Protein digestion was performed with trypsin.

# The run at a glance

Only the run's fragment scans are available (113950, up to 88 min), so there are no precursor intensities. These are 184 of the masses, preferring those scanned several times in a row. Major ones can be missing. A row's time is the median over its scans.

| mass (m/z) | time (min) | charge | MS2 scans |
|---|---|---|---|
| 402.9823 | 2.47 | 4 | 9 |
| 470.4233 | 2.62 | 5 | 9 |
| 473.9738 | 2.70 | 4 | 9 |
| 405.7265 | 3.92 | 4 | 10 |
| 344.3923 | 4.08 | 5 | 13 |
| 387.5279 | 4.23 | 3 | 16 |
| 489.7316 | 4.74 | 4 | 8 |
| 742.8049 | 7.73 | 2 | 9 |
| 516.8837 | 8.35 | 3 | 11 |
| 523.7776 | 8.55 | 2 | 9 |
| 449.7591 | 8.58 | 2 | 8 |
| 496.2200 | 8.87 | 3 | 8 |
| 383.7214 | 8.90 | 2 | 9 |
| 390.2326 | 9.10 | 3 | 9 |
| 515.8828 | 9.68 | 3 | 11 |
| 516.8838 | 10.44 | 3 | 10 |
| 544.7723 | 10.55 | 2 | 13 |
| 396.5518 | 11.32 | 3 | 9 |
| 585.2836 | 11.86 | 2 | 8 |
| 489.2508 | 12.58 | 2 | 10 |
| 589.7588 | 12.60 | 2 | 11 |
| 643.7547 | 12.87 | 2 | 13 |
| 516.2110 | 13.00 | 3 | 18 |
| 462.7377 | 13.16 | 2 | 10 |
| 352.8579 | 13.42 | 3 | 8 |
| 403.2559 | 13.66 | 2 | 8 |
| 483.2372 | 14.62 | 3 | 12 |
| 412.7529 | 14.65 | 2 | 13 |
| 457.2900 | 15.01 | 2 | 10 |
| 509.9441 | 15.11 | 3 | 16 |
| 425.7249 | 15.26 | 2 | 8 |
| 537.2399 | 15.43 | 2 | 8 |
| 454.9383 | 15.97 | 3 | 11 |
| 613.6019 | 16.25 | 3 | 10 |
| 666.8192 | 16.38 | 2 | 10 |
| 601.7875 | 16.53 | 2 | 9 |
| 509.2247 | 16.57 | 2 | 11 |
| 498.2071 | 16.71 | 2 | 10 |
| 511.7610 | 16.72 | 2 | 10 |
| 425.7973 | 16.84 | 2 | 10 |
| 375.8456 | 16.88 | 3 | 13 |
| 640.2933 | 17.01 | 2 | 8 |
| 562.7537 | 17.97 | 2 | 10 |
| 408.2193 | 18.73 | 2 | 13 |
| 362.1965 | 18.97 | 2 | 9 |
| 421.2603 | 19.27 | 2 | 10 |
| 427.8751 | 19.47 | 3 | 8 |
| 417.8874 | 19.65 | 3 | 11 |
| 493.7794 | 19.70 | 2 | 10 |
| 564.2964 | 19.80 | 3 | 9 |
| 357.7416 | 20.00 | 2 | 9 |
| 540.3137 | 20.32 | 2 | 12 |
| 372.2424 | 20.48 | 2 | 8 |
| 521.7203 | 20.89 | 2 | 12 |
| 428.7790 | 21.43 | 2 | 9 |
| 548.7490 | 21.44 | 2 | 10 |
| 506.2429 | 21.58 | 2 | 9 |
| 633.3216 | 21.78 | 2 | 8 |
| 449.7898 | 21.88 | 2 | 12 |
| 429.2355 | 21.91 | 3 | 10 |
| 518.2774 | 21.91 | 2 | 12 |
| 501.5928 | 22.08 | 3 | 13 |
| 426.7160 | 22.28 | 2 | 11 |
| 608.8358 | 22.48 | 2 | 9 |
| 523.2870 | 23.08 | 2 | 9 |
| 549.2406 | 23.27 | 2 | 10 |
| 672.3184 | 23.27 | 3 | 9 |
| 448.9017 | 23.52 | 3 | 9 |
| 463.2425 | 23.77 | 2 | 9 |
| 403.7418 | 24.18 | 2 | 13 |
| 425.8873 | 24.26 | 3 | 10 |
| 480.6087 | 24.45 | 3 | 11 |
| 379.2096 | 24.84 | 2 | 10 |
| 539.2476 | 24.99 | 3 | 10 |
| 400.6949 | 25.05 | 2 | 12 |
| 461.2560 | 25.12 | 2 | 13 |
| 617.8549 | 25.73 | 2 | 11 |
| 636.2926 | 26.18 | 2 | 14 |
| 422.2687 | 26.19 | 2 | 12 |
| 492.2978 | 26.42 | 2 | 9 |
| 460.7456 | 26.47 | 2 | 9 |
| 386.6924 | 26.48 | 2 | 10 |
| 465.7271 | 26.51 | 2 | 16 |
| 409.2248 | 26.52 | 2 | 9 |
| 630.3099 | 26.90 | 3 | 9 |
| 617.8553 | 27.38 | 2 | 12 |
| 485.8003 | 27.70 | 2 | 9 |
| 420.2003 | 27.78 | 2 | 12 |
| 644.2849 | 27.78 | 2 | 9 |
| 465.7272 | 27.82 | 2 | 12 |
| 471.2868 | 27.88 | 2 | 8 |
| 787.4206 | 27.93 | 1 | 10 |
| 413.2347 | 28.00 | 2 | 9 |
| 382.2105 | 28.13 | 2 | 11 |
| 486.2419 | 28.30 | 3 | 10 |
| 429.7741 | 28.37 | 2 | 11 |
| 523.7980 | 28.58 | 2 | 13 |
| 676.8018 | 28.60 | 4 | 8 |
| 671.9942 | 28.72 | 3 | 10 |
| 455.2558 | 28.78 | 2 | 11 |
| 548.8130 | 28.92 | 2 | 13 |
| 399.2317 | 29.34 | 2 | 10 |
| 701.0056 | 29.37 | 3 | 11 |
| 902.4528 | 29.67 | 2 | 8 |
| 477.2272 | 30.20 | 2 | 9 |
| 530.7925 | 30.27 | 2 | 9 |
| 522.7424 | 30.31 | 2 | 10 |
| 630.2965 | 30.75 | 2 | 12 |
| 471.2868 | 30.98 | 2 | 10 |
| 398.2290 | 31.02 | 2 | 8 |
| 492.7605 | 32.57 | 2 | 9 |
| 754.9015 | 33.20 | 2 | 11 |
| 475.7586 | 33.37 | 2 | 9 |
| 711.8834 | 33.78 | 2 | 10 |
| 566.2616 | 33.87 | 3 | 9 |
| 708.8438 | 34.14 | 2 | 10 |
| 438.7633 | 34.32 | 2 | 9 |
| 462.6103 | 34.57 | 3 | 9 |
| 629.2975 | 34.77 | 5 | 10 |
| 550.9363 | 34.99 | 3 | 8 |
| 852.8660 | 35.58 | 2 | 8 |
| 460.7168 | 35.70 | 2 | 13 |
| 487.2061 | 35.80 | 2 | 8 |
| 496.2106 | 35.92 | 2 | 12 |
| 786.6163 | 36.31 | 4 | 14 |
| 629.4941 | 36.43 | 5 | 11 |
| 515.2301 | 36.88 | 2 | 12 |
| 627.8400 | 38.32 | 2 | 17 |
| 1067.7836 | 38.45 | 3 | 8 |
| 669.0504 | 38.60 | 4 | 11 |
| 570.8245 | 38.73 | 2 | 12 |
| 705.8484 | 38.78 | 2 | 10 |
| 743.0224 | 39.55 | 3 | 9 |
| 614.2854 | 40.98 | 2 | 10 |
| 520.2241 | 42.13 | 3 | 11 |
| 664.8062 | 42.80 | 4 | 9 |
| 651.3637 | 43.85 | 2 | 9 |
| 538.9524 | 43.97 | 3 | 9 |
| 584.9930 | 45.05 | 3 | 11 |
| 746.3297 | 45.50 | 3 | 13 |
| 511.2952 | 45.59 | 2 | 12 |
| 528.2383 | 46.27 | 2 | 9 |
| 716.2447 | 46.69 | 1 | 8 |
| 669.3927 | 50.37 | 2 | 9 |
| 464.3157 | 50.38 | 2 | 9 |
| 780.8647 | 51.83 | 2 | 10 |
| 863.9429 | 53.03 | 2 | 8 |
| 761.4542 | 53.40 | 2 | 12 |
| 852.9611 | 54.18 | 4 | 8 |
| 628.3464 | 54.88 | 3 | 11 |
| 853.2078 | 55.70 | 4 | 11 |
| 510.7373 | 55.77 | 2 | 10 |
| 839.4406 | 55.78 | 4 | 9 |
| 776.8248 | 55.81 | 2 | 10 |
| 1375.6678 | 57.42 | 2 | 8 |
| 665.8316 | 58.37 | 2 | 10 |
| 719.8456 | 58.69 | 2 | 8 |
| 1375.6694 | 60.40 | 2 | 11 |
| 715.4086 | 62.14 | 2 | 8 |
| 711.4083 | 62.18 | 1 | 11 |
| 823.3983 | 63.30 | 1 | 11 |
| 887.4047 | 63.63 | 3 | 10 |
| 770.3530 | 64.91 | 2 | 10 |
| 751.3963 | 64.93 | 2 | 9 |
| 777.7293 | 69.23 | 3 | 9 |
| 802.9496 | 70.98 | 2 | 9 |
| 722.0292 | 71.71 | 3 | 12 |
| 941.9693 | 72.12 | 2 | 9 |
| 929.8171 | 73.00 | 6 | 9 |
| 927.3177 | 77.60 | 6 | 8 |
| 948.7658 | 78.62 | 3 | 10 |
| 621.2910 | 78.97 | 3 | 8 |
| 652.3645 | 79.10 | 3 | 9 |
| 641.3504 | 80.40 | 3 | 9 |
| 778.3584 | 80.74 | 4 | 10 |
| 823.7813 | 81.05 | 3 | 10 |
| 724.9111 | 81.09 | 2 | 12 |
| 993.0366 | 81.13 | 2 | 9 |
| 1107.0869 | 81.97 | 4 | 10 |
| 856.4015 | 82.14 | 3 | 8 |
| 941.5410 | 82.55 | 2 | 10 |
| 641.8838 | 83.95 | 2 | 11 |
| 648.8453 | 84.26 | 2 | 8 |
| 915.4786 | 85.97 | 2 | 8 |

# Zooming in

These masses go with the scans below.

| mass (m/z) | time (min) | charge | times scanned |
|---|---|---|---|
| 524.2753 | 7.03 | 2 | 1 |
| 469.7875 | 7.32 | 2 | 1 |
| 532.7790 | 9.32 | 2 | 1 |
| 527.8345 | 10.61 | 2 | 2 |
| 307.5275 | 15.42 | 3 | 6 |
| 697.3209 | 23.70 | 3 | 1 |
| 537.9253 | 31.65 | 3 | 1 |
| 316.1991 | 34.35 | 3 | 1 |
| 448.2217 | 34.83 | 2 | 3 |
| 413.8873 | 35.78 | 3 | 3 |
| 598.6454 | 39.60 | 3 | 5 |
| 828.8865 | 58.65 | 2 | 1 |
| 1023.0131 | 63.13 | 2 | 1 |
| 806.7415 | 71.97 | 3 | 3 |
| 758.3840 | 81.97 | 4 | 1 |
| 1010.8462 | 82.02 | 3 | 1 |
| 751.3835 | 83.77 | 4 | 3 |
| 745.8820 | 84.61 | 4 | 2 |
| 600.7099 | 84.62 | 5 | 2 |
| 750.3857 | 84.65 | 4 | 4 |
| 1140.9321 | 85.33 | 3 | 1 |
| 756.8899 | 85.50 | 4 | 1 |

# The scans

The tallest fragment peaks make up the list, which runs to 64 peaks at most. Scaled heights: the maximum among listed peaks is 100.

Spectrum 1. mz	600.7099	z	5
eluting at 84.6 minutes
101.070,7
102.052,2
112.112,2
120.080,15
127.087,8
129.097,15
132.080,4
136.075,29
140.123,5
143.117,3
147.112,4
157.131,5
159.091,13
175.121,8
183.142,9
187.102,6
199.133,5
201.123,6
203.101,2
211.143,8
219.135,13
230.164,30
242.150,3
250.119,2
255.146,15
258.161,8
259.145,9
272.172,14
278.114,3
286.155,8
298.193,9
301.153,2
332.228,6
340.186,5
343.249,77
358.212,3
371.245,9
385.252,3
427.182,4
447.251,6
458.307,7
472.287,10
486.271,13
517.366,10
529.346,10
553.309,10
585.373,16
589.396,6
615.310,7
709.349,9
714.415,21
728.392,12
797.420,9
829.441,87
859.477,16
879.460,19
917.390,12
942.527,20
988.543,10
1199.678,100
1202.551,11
Proposed peptide: VWLSFTHDTDILNYLTTVGLFDDGKK selected as M+1 (probable, 85%)
Peak assignments: y(1) at 147.112, y(3) at 332.228, y(4) at 447.251, y(6) at 709.349, y(8) at 879.460, b(2) at 286.155, b(4) at 486.271, b(10) at 1202.551, a(2) at 258.161, a(3) at 371.245, Imm-F at 120.080, Imm-Y at 136.075, Imm-W at 159.091

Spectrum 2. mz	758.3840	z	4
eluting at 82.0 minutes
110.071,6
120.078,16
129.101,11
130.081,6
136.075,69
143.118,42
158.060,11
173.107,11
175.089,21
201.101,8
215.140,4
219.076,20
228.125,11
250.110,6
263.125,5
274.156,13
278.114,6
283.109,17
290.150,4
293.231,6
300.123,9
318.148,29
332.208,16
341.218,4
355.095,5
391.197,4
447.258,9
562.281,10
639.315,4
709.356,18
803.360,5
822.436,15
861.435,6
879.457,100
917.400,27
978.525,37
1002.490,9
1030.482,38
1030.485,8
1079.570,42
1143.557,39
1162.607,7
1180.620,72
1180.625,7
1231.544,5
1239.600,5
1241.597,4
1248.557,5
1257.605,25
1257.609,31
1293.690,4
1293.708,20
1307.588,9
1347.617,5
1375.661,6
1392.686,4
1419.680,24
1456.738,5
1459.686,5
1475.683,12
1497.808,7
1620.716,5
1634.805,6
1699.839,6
Proposed peptide: VW[+31.9898]LSFTHDTDILNYLTTVGLFDDGKK (possible, 40%)
Peak assignments: y(4) at 447.258, y(5) at 562.281, y(6) at 709.356, y(7) at 822.436, y(8) at 879.457, y(9) at 978.525, y(10) at 1079.570, y(11) at 1180.620, y(12) at 1293.708, b(2) at 318.148, b(11) at 1347.617, y(1)-H2O at 129.101, y(8)-H2O at 861.435, y(11)-H2O at 1162.607, a(2) at 290.150, internal LT at 215.140, internal NY at 278.114, internal ILN at 341.218, internal LNY at 391.197, Imm-H at 110.071, Imm-F at 120.078, Imm-Y at 136.075

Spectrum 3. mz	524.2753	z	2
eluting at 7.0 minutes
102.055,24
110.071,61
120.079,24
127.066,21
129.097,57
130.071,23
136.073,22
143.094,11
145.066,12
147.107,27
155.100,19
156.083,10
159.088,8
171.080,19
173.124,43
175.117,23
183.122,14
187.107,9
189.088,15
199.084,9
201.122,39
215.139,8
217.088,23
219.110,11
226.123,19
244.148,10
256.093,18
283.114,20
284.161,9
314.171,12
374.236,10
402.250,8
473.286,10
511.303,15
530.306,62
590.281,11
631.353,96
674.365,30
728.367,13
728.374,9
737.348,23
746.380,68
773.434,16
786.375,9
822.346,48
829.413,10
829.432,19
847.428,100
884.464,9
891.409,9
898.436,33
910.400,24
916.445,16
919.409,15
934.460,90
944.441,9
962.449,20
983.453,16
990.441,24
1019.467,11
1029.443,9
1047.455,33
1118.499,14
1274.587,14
Proposed peptide: LSTDTGANLR (confident, 99%)
Peak assignments: y(1) at 175.117, y(3) at 402.250, y(4) at 473.286, y(5) at 530.306, y(6) at 631.353, y(7) at 746.380, y(8) at 847.428, y(9) at 934.460, b(2) at 201.122, y(7)-H2O at 728.367, y(8)-H2O at 829.413, y(9)-H2O at 916.445, b(3)-H2O at 284.161

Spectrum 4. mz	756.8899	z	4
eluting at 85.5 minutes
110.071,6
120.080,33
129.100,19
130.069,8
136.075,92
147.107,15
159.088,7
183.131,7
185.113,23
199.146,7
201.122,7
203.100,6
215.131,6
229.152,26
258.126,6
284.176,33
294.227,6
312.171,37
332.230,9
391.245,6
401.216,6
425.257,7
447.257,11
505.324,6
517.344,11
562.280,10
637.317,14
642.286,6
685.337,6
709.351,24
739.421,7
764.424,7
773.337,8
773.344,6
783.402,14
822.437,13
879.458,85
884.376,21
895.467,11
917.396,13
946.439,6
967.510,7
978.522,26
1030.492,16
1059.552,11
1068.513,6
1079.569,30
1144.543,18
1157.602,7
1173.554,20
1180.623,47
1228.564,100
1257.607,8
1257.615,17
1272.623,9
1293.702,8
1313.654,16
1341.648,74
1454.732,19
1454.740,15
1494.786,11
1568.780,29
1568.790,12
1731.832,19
Proposed peptide: [+26.0157]-VWLSFTHDTDILNYLTTVGLFDDGKK (probable, 85%)
Peak assignments: y(3) at 332.230, y(4) at 447.257, y(5) at 562.280, y(6) at 709.351, y(7) at 822.437, y(8) at 879.458, y(9) at 978.522, y(10) at 1079.569, y(11) at 1180.623, y(12) at 1293.702, b(2) at 312.171, b(3) at 425.257, b(10) at 1228.564, b(11) at 1341.648, b(12) at 1454.732, b(13) at 1568.780, b(14) at 1731.832, a(2) at 284.176, a(11) at 1313.654, internal LS at 201.122, Imm-H at 110.071, Imm-F at 120.080, Imm-Y at 136.075

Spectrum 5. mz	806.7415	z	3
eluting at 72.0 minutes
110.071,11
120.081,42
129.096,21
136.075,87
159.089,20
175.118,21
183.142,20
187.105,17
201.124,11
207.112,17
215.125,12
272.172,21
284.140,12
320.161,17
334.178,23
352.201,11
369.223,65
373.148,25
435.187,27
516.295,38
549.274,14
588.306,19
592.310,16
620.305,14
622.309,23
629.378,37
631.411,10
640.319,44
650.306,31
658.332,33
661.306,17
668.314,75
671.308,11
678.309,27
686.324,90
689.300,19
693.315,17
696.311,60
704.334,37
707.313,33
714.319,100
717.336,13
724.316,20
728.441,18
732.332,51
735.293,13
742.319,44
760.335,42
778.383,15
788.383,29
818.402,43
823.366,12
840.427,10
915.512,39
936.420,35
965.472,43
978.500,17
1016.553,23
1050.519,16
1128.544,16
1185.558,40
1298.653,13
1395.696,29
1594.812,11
Proposed peptide: QADVVLMTYPLGYFTETSQPR selected as M+2 (probable, 90%)
Peak assignments: y(1) at 175.118, y(2) at 272.172, y(5) at 588.306, y(7) at 818.402, y(8) at 965.472, y(9) at 1128.544, y(10) at 1185.558, y(11) at 1298.653, y(12) at 1395.696, b(8)-H2O at 840.427, internal LGY at 334.178, Imm-F at 120.081, Imm-Y at 136.075

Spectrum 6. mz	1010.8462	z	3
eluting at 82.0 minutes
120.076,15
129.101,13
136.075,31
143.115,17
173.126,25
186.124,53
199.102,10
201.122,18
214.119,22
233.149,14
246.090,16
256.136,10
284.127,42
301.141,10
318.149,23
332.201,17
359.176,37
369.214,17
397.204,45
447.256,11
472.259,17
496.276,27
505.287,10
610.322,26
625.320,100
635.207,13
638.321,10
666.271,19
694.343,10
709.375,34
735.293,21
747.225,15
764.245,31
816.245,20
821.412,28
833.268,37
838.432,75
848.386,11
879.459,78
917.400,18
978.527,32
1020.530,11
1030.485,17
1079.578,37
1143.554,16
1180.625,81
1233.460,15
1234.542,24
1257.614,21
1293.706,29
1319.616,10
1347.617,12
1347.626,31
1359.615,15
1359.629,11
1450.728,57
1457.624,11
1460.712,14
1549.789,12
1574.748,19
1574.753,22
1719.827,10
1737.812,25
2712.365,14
Proposed peptide: VW[+31.9898]LSFTHDTDILNYLTTVGLFDDGKK (possible, 40%)
Peak assignments: y(4) at 447.256, y(8) at 879.459, y(9) at 978.527, y(10) at 1079.578, y(11) at 1180.625, y(12) at 1293.706, b(2) at 318.149, b(10) at 1234.542, b(11) at 1347.626, b(12) at 1460.712, b(13) at 1574.748, b(14) at 1737.812, y(1)-H2O at 129.101, Imm-Y at 136.075

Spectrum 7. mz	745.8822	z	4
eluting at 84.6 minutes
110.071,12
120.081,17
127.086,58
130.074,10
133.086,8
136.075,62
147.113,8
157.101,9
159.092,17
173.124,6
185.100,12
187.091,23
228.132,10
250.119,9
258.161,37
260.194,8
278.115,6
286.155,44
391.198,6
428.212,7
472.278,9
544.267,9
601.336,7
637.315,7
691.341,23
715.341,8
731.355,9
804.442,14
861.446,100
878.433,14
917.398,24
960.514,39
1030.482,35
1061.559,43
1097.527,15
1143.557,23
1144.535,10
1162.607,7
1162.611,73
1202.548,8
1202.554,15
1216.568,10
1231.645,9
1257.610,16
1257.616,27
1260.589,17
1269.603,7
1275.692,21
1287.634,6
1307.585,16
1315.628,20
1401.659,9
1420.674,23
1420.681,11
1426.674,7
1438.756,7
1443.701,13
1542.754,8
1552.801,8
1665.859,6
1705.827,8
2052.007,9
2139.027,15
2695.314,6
Proposed peptide: VWLSFTHDTDILNYLTTVGLFD[-18.0106]DGKK (possible, 40%); VWLSFTHDTDILNYLTTVGLFDD[-18.0106]GKK (possible, 40%)
Positional isomers that this scan does not fully resolve.
Peak assignments, assuming the first: y(1) at 147.113, y(5) at 544.267, y(6) at 691.341, y(8) at 861.446, y(9) at 960.514, y(10) at 1061.559, y(11) at 1162.611, y(12) at 1275.692, y(13) at 1438.756, y(14) at 1552.801, b(2) at 286.155, b(10) at 1202.548, b(11) at 1315.628, b(13) at 1542.754, b(14) at 1705.827, a(2) at 258.161, a(11) at 1287.634, internal LN at 228.132, internal NY-CO at 250.119, internal NY at 278.115, internal LNY at 391.198, Imm-H at 110.071, Imm-F at 120.081, Imm-Y at 136.075, Imm-W at 159.092

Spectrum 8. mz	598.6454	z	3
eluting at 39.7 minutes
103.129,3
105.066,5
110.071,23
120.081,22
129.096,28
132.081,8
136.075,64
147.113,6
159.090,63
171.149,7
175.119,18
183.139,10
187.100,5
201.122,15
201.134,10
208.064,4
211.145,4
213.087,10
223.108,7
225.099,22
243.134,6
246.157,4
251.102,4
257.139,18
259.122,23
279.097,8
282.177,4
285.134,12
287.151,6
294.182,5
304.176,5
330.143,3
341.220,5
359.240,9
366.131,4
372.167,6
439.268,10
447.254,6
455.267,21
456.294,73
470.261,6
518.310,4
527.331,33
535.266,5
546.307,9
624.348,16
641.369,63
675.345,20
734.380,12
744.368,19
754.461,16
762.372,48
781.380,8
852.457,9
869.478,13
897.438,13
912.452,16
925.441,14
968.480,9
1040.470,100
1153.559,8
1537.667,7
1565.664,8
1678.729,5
Proposed peptide: FRLEESYDLNAPLAR (confident, 99%)
Peak assignments: y(1) at 175.119, y(2) at 246.157, y(3) at 359.240, y(4) at 456.294, y(5) at 527.331, y(6) at 641.369, y(7) at 754.461, y(8) at 869.478, b(2) at 304.176, b(4) at 546.307, b(5) at 675.345, b(6) at 762.372, b(7) at 925.441, b(8) at 1040.470, b(9) at 1153.559, y(4)-NH3 at 439.268, y(6)-NH3 at 624.348, y(8)-NH3 at 852.457, b(2)-NH3 at 287.151, b(6)-H2O at 744.368, a(4) at 518.310, a(6) at 734.380, internal PL at 211.145, internal SY-CO at 223.108, internal LE at 243.134, internal SY at 251.102, internal YD at 279.097, internal SYD at 366.131, Imm-F at 120.081, Imm-Y at 136.075

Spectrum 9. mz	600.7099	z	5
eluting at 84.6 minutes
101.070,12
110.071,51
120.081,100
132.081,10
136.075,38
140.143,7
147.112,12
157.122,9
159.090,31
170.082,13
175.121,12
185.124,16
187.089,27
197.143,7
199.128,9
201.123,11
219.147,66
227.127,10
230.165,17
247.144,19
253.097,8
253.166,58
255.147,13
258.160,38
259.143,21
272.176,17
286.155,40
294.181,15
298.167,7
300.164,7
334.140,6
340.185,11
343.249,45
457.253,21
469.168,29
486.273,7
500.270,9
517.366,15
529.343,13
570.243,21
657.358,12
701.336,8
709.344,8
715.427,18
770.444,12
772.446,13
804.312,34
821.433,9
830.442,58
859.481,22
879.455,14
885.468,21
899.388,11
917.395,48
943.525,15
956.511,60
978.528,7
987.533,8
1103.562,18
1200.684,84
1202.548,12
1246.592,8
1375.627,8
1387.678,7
Proposed peptide: VWLSFTHDTDILNYLTTVGLFDDGKK selected as M+1 (probable, 90%)
Peak assignments: y(1) at 147.112, y(6) at 709.344, y(8) at 879.455, y(9) at 978.528, y(17)++ at 956.511, b(2) at 286.155, b(4) at 486.273, b(10) at 1202.548, a(2) at 258.160, internal HDTD at 469.168, Imm-H at 110.071, Imm-F at 120.081, Imm-Y at 136.075, Imm-W at 159.090

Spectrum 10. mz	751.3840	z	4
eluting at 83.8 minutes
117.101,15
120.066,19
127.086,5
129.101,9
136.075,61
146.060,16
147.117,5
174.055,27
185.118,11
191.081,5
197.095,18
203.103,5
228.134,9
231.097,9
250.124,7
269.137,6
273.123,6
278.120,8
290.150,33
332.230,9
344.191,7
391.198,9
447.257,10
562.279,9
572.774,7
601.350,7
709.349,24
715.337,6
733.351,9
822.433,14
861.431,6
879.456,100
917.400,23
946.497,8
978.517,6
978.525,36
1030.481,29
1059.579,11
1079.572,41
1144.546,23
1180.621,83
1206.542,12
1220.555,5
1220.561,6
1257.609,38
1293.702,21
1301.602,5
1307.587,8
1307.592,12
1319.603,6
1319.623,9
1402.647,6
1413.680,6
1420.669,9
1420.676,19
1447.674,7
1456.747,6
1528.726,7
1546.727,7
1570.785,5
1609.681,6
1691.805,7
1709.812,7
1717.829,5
Relative to scan 4, this peptide measures about 22.02 Da lighter. Shared peaks include scan 4's y(5), y(6), y(7), y(8), y(9), y(10), y(11) and y(12). Shifted by that mass: that scan's b(2) to 290.150, b(10) to 1206.542, b(11) to 1319.623, b(14) to 1709.812.
Proposed peptide: VW[+3.9949]LSFTHDTDILNYLTTVGLFDDGKK (probable, 85%)
Peak assignments: y(3) at 332.230, y(4) at 447.257, y(5) at 562.279, y(6) at 709.349, y(7) at 822.433, y(8) at 879.456, y(9) at 978.525, y(10) at 1079.572, y(11) at 1180.621, y(12) at 1293.702, y(13) at 1456.747, b(2) at 290.150, b(10) at 1206.542, b(11) at 1319.623, b(14) at 1709.812, y(1)-H2O at 129.101, b(11)-H2O at 1301.602, b(13)-H2O at 1528.726, b(14)-H2O at 1691.805, internal TT at 203.103, internal LN at 228.134, internal W[+3.9949]LS at 391.198, Imm-Y at 136.075

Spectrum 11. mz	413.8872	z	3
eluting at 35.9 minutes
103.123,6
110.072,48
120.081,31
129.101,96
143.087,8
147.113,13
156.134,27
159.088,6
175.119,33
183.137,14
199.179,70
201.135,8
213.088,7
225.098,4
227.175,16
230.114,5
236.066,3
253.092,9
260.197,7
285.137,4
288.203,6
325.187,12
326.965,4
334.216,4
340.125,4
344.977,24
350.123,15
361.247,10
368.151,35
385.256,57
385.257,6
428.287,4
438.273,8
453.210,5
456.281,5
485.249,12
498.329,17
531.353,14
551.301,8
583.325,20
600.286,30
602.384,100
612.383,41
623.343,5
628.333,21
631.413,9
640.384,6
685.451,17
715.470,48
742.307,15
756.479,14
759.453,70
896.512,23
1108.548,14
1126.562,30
Proposed peptide: IDDHFNLPIR (confident, 99%)
Peak assignments: y(1) at 175.119, y(2) at 288.203, y(3) at 385.256, y(5) at 612.383, y(6) at 759.453, y(7) at 896.512, y(9) at 1126.562, y(9)-H2O at 1108.548, internal NLP at 325.187, internal NLPI at 438.273, Imm-H at 110.072, Imm-F at 120.081

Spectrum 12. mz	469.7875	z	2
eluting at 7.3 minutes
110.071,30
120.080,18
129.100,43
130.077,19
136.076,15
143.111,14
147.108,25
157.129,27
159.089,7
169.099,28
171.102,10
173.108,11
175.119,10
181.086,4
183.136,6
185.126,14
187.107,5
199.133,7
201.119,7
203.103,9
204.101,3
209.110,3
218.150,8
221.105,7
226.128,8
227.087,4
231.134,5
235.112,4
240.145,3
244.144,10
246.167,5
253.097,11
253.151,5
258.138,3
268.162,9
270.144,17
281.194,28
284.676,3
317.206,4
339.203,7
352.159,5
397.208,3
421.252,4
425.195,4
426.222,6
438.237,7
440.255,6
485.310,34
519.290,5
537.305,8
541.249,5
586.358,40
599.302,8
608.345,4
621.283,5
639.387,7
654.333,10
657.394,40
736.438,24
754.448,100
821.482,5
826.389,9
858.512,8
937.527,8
Proposed peptide: LAPATPAVAK (confident, 98%)
Peak assignments: y(2) at 218.150, y(5) at 485.310, y(6) at 586.358, y(7) at 657.394, y(8) at 754.448, b(2) at 185.126, y(6)-H2O++ at 284.676, y(7)-H2O at 639.387, y(8)-H2O at 736.438, internal PAT at 270.144, internal PAVA at 339.203, internal PATPA at 438.237, internal PATPAV at 537.305

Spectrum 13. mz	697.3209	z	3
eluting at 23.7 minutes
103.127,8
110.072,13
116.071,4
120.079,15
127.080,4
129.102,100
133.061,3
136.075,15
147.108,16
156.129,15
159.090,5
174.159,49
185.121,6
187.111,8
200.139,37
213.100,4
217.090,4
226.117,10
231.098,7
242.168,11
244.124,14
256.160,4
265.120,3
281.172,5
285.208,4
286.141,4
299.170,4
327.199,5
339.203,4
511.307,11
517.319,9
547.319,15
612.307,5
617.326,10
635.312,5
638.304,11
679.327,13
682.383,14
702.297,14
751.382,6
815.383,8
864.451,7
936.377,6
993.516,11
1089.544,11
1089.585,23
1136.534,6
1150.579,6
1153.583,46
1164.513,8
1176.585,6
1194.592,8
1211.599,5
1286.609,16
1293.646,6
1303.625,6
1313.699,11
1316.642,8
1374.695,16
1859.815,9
Proposed peptide: NLADNDEYPQLIHM[+15.9949]NER selected as M+2 (likely, 75%)
Peak assignments: y(5) at 702.297, y(6) at 815.383, y(9) at 1153.583, y(10) at 1316.642, b(3) at 299.170, y(5)-CH4SO at 638.304, y(6)-CH4SO at 751.382, y(9)-CH4SO at 1089.585, a(2) at 200.139, internal PQL at 339.203, Imm-H at 110.072, Imm-Y at 136.075

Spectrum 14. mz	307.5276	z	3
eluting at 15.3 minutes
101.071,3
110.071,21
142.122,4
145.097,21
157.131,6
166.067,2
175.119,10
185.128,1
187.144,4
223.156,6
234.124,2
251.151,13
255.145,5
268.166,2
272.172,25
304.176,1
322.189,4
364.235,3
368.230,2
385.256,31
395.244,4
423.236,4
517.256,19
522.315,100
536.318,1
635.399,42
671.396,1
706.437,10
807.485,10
Proposed peptide: ITALHLPR (confident, 99%)
Peak assignments: y(1) at 175.119, y(2) at 272.172, y(3) at 385.256, y(4) at 522.315, y(5) at 635.399, y(6) at 706.437, y(7) at 807.485, b(5) at 536.318, y(2)-NH3 at 255.145, y(3)-NH3 at 368.230, y(7)-H2O++ at 395.244, b(3)-H2O at 268.166, a(2) at 187.144, internal AL at 185.128, internal LH-CO at 223.156, internal LH at 251.151, internal ALH at 322.189, internal LHL at 364.235, internal TALH at 423.236, Imm-H at 110.071

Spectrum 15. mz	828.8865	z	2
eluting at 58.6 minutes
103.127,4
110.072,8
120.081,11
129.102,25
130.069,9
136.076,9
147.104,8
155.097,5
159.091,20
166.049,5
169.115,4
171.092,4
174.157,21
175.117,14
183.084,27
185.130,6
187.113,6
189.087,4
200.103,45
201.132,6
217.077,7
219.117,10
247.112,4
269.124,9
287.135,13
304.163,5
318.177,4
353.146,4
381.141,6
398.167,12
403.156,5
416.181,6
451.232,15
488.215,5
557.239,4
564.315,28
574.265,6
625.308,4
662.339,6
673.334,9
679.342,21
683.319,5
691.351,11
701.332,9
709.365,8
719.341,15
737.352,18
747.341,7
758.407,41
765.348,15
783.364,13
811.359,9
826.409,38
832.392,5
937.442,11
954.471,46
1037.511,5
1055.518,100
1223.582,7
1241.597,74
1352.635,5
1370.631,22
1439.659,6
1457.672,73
Proposed peptide: AQSEWTQFDIFER (confident, 99%)
Peak assignments: y(1) at 175.117, y(2) at 304.163, y(3) at 451.232, y(4) at 564.315, y(5) at 679.342, y(6) at 826.409, y(7) at 954.471, y(8) at 1055.518, y(9) at 1241.597, y(10) at 1370.631, y(11) at 1457.672, b(2) at 200.103, b(3) at 287.135, b(4) at 416.181, y(7)-NH3 at 937.442, y(8)-H2O at 1037.511, y(9)-H2O at 1223.582, y(10)-H2O at 1352.635, y(11)-H2O at 1439.659, b(3)-H2O at 269.124, b(4)-H2O at 398.167, Imm-F at 120.081, Imm-W at 159.091

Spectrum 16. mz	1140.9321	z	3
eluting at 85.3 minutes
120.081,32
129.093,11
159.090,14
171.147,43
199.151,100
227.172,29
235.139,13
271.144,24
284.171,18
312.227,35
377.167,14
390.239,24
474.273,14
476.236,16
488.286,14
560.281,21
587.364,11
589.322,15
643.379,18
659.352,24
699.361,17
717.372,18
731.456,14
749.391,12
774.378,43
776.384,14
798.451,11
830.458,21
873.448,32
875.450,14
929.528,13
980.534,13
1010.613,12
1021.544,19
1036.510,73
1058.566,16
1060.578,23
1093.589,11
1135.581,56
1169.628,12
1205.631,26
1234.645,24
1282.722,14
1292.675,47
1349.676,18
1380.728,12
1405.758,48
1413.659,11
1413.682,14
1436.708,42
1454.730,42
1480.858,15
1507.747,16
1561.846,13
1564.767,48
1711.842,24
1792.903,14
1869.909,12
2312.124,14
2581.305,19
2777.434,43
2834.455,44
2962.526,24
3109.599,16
Proposed peptide: VVIFGAGPVGLVTGNVASAFGASDVVYVDVFEHK (confident, 99%)
Peak assignments: y(2) at 284.171, y(4) at 560.281, y(5) at 659.352, y(6) at 774.378, y(7) at 873.448, y(8) at 1036.510, y(9) at 1135.581, y(10) at 1234.645, y(11) at 1349.676, y(12) at 1436.708, y(13) at 1507.747, y(14) at 1564.767, y(15) at 1711.842, y(17) at 1869.909, y(22) at 2312.124, y(25) at 2581.305, y(27) at 2777.434, y(28) at 2834.455, y(30) at 2962.526, y(31) at 3109.599, b(3) at 312.227, b(6) at 587.364, b(11) at 1010.613, b(16) at 1480.858, a(2) at 171.147, Imm-F at 120.081

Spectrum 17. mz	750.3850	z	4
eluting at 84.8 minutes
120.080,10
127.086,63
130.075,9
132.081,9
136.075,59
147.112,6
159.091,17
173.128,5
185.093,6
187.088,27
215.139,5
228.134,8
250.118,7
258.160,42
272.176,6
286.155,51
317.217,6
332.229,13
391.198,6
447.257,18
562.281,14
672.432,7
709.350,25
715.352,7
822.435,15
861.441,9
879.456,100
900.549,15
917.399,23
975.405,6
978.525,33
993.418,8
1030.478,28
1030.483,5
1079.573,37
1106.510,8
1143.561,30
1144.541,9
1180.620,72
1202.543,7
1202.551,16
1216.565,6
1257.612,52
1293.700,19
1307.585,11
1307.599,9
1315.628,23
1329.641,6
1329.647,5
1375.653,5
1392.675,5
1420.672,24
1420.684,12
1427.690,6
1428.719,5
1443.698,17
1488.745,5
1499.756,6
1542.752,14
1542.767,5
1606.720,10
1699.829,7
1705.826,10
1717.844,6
Against scan 10, the neutral mass is about 4.00 Da lighter. Recurring here: scan 10's y(5), y(6), y(7), y(8), y(9), y(10), y(11) and y(12). Shifted by that mass: scan 10's b(2) to 286.155, b(10) to 1202.551, b(11) to 1315.628, b(14) to 1705.826.
Proposed peptide: VWLSFTHDTDILNYLTTVGLFDDGKK (confident, 99%)
Peak assignments: y(1) at 147.112, y(3) at 332.229, y(4) at 447.257, y(5) at 562.281, y(6) at 709.350, y(7) at 822.435, y(8) at 879.456, y(9) at 978.525, y(10) at 1079.573, y(11) at 1180.620, y(12) at 1293.700, b(2) at 286.155, b(10) at 1202.551, b(11) at 1315.628, b(12) at 1428.719, b(13) at 1542.752, b(14) at 1705.826, y(8)-H2O at 861.441, a(2) at 258.160, p++ at 1499.756, internal LT at 215.139, internal LN at 228.134, internal LNY at 391.198, Imm-F at 120.080, Imm-Y at 136.075, Imm-W at 159.091

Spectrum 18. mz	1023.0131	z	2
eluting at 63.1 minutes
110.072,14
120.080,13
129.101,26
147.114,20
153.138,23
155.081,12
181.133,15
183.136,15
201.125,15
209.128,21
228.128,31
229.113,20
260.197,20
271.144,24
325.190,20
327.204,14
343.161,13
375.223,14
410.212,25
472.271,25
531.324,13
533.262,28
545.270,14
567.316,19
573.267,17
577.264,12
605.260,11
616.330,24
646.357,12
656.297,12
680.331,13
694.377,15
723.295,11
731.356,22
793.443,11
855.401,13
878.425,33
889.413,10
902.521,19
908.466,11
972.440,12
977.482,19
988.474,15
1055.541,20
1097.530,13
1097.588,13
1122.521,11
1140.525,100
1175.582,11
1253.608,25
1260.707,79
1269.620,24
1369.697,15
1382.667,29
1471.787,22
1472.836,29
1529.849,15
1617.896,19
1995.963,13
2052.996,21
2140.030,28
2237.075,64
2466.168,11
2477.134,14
Proposed peptide: GPAPLNLEIPAYEFDGDKV (probable, 90%)
Peak assignments: y(5) at 533.262, y(6) at 680.331, y(8) at 972.440, y(10) at 1140.525, y(11) at 1253.608, y(12) at 1382.667, b(2) at 155.081, y(10)-H2O at 1122.521, b(7)-NH3 at 646.357, Imm-F at 120.080

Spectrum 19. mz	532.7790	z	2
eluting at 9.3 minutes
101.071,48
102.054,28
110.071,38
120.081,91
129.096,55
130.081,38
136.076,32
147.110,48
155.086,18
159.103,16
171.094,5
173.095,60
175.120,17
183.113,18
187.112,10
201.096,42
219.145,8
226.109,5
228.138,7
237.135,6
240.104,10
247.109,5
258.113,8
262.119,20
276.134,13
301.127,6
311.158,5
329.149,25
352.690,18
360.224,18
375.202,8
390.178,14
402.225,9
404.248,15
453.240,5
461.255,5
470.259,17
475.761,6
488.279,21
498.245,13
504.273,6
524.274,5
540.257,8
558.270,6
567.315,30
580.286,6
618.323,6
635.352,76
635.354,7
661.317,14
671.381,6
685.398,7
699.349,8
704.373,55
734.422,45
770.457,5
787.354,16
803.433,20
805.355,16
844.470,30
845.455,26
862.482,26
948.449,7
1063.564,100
Proposed peptide: GGFVHYGSIK (confident, 99%)
Peak assignments: y(1) at 147.110, y(4) at 404.248, y(5) at 567.315, y(6) at 704.373, y(6)++ at 352.690, y(7) at 803.433, y(7)++ at 402.225, y(8)++ at 475.761, y(9)++ at 504.273, b(3) at 262.119, b(5) at 498.245, b(6) at 661.317, b(8) at 805.355, b(8)-H2O at 787.354, p-NH3++ at 524.274, Imm-H at 110.071, Imm-F at 120.081, Imm-Y at 136.076

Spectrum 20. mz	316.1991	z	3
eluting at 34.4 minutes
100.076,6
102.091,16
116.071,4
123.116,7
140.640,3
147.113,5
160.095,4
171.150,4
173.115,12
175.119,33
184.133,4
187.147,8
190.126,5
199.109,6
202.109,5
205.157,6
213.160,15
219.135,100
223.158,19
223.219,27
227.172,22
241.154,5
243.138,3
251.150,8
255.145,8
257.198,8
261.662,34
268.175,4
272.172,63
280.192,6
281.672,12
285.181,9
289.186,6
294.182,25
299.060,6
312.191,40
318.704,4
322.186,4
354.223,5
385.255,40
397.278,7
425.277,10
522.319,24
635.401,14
Compared with scan 14, the neutral mass is about 26.01 Da heavier. Recurring here: that scan's y(1), y(2), y(3), y(4) and y(5).
Proposed peptide: [+26.0157]-ITALHLPR (probable, 90%)
Peak assignments: y(1) at 175.119, y(2) at 272.172, y(3) at 385.255, y(4) at 522.319, y(4)++ at 261.662, y(5) at 635.401, b(2) at 241.154, b(3) at 312.191, b(4) at 425.277, b(5)++ at 281.672, y(2)-NH3 at 255.145, b(3)-H2O at 294.182, a(2) at 213.160, internal LH at 251.150, internal ALH at 322.186

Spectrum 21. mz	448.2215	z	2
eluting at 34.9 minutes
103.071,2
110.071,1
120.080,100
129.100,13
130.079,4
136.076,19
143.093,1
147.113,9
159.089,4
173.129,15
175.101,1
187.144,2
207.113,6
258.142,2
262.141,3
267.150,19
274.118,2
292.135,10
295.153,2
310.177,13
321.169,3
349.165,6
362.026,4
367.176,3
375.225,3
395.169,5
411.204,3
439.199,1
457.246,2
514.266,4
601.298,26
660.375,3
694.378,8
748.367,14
Proposed peptide: FFSGFYK (confident, 99%)
Peak assignments: y(1) at 147.113, y(2) at 310.177, y(3) at 457.246, y(4) at 514.266, y(5) at 601.298, y(6) at 748.367, b(4) at 439.199, a(2) at 267.150, a(4) at 411.204, Imm-F at 120.080, Imm-Y at 136.076

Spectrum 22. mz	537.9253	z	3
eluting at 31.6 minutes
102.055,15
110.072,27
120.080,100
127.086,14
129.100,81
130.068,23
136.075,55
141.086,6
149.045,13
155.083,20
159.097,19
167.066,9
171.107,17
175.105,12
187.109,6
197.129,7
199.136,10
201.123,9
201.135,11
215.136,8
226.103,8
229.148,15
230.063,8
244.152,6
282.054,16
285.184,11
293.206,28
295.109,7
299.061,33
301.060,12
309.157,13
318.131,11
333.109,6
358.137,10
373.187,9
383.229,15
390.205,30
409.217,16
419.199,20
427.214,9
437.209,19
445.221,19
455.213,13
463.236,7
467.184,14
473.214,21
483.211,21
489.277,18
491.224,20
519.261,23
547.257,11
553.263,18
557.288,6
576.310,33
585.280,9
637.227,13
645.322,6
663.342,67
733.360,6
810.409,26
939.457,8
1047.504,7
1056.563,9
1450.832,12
Proposed peptide: DNQLETTFSSVNTR (probable, 90%)
Peak assignments: y(3) at 390.205, y(4) at 489.277, y(5) at 576.310, y(6) at 663.342, y(7) at 810.409, b(3) at 358.137, y(3)-NH3 at 373.187, Imm-E at 102.055, Imm-F at 120.080

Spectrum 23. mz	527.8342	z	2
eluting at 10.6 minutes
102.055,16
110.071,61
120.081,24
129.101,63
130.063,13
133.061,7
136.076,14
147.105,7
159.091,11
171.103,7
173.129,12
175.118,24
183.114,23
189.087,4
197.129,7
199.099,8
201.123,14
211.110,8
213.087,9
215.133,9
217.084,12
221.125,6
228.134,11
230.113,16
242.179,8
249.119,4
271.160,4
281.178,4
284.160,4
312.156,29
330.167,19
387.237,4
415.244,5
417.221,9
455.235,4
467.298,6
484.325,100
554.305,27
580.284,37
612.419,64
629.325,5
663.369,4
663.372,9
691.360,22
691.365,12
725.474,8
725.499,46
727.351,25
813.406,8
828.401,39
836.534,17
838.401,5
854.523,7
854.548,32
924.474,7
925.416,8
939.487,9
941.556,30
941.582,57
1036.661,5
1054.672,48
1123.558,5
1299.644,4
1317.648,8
Proposed peptide: LSEIKPVIR (confident, 99%)
Peak assignments: y(1) at 175.118, y(4) at 484.325, y(5) at 612.419, y(6) at 725.499, y(7) at 854.548, y(8) at 941.582, b(2) at 201.123, b(3) at 330.167, y(4)-NH3 at 467.298, y(7)-H2O at 836.534, b(2)-H2O at 183.114, b(3)-H2O at 312.156, a(2) at 173.129, Imm-E at 102.055

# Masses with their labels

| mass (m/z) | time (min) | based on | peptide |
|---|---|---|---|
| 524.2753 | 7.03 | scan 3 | LSTDTGANLR |
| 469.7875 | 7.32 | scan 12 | LAPATPAVAK |
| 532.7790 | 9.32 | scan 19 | GGFVHYGSIK |
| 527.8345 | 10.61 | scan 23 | LSEIKPVIR |
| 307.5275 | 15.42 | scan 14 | ITALHLPR |
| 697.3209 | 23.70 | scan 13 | NLADNDEYPQLIHM[+15.9949]NER selected as M+2 (uncertain) |
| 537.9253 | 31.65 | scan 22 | DNQLETTFSSVNTR |
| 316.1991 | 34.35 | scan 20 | [+26.0157]-ITALHLPR |
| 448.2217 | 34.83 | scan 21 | FFSGFYK |
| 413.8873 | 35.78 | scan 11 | IDDHFNLPIR |
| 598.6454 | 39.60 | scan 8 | FRLEESYDLNAPLAR |
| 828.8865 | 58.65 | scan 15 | AQSEWTQFDIFER |
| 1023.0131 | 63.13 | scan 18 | GPAPLNLEIPAYEFDGDKV |
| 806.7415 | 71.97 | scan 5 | QADVVLMTYPLGYFTETSQPR selected as M+2 |
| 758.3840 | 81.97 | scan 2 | VW[+31.9898]LSFTHDTDILNYLTTVGLFDDGKK (only a guess) |
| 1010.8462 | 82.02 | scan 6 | VW[+31.9898]LSFTHDTDILNYLTTVGLFDDGKK (only a guess) |
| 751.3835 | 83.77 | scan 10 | VW[+3.9949]LSFTHDTDILNYLTTVGLFDDGKK |
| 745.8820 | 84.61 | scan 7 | VWLSFTHDTDILNYLTTVGLFD[-18.0106]DGKK (only a guess) |
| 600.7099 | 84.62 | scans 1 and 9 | VWLSFTHDTDILNYLTTVGLFDDGKK selected as M+1 |
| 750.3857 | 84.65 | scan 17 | VWLSFTHDTDILNYLTTVGLFDDGKK |
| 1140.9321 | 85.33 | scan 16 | VVIFGAGPVGLVTGNVASAFGASDVVYVDVFEHK |
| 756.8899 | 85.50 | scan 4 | [+26.0157]-VWLSFTHDTDILNYLTTVGLFDDGKK |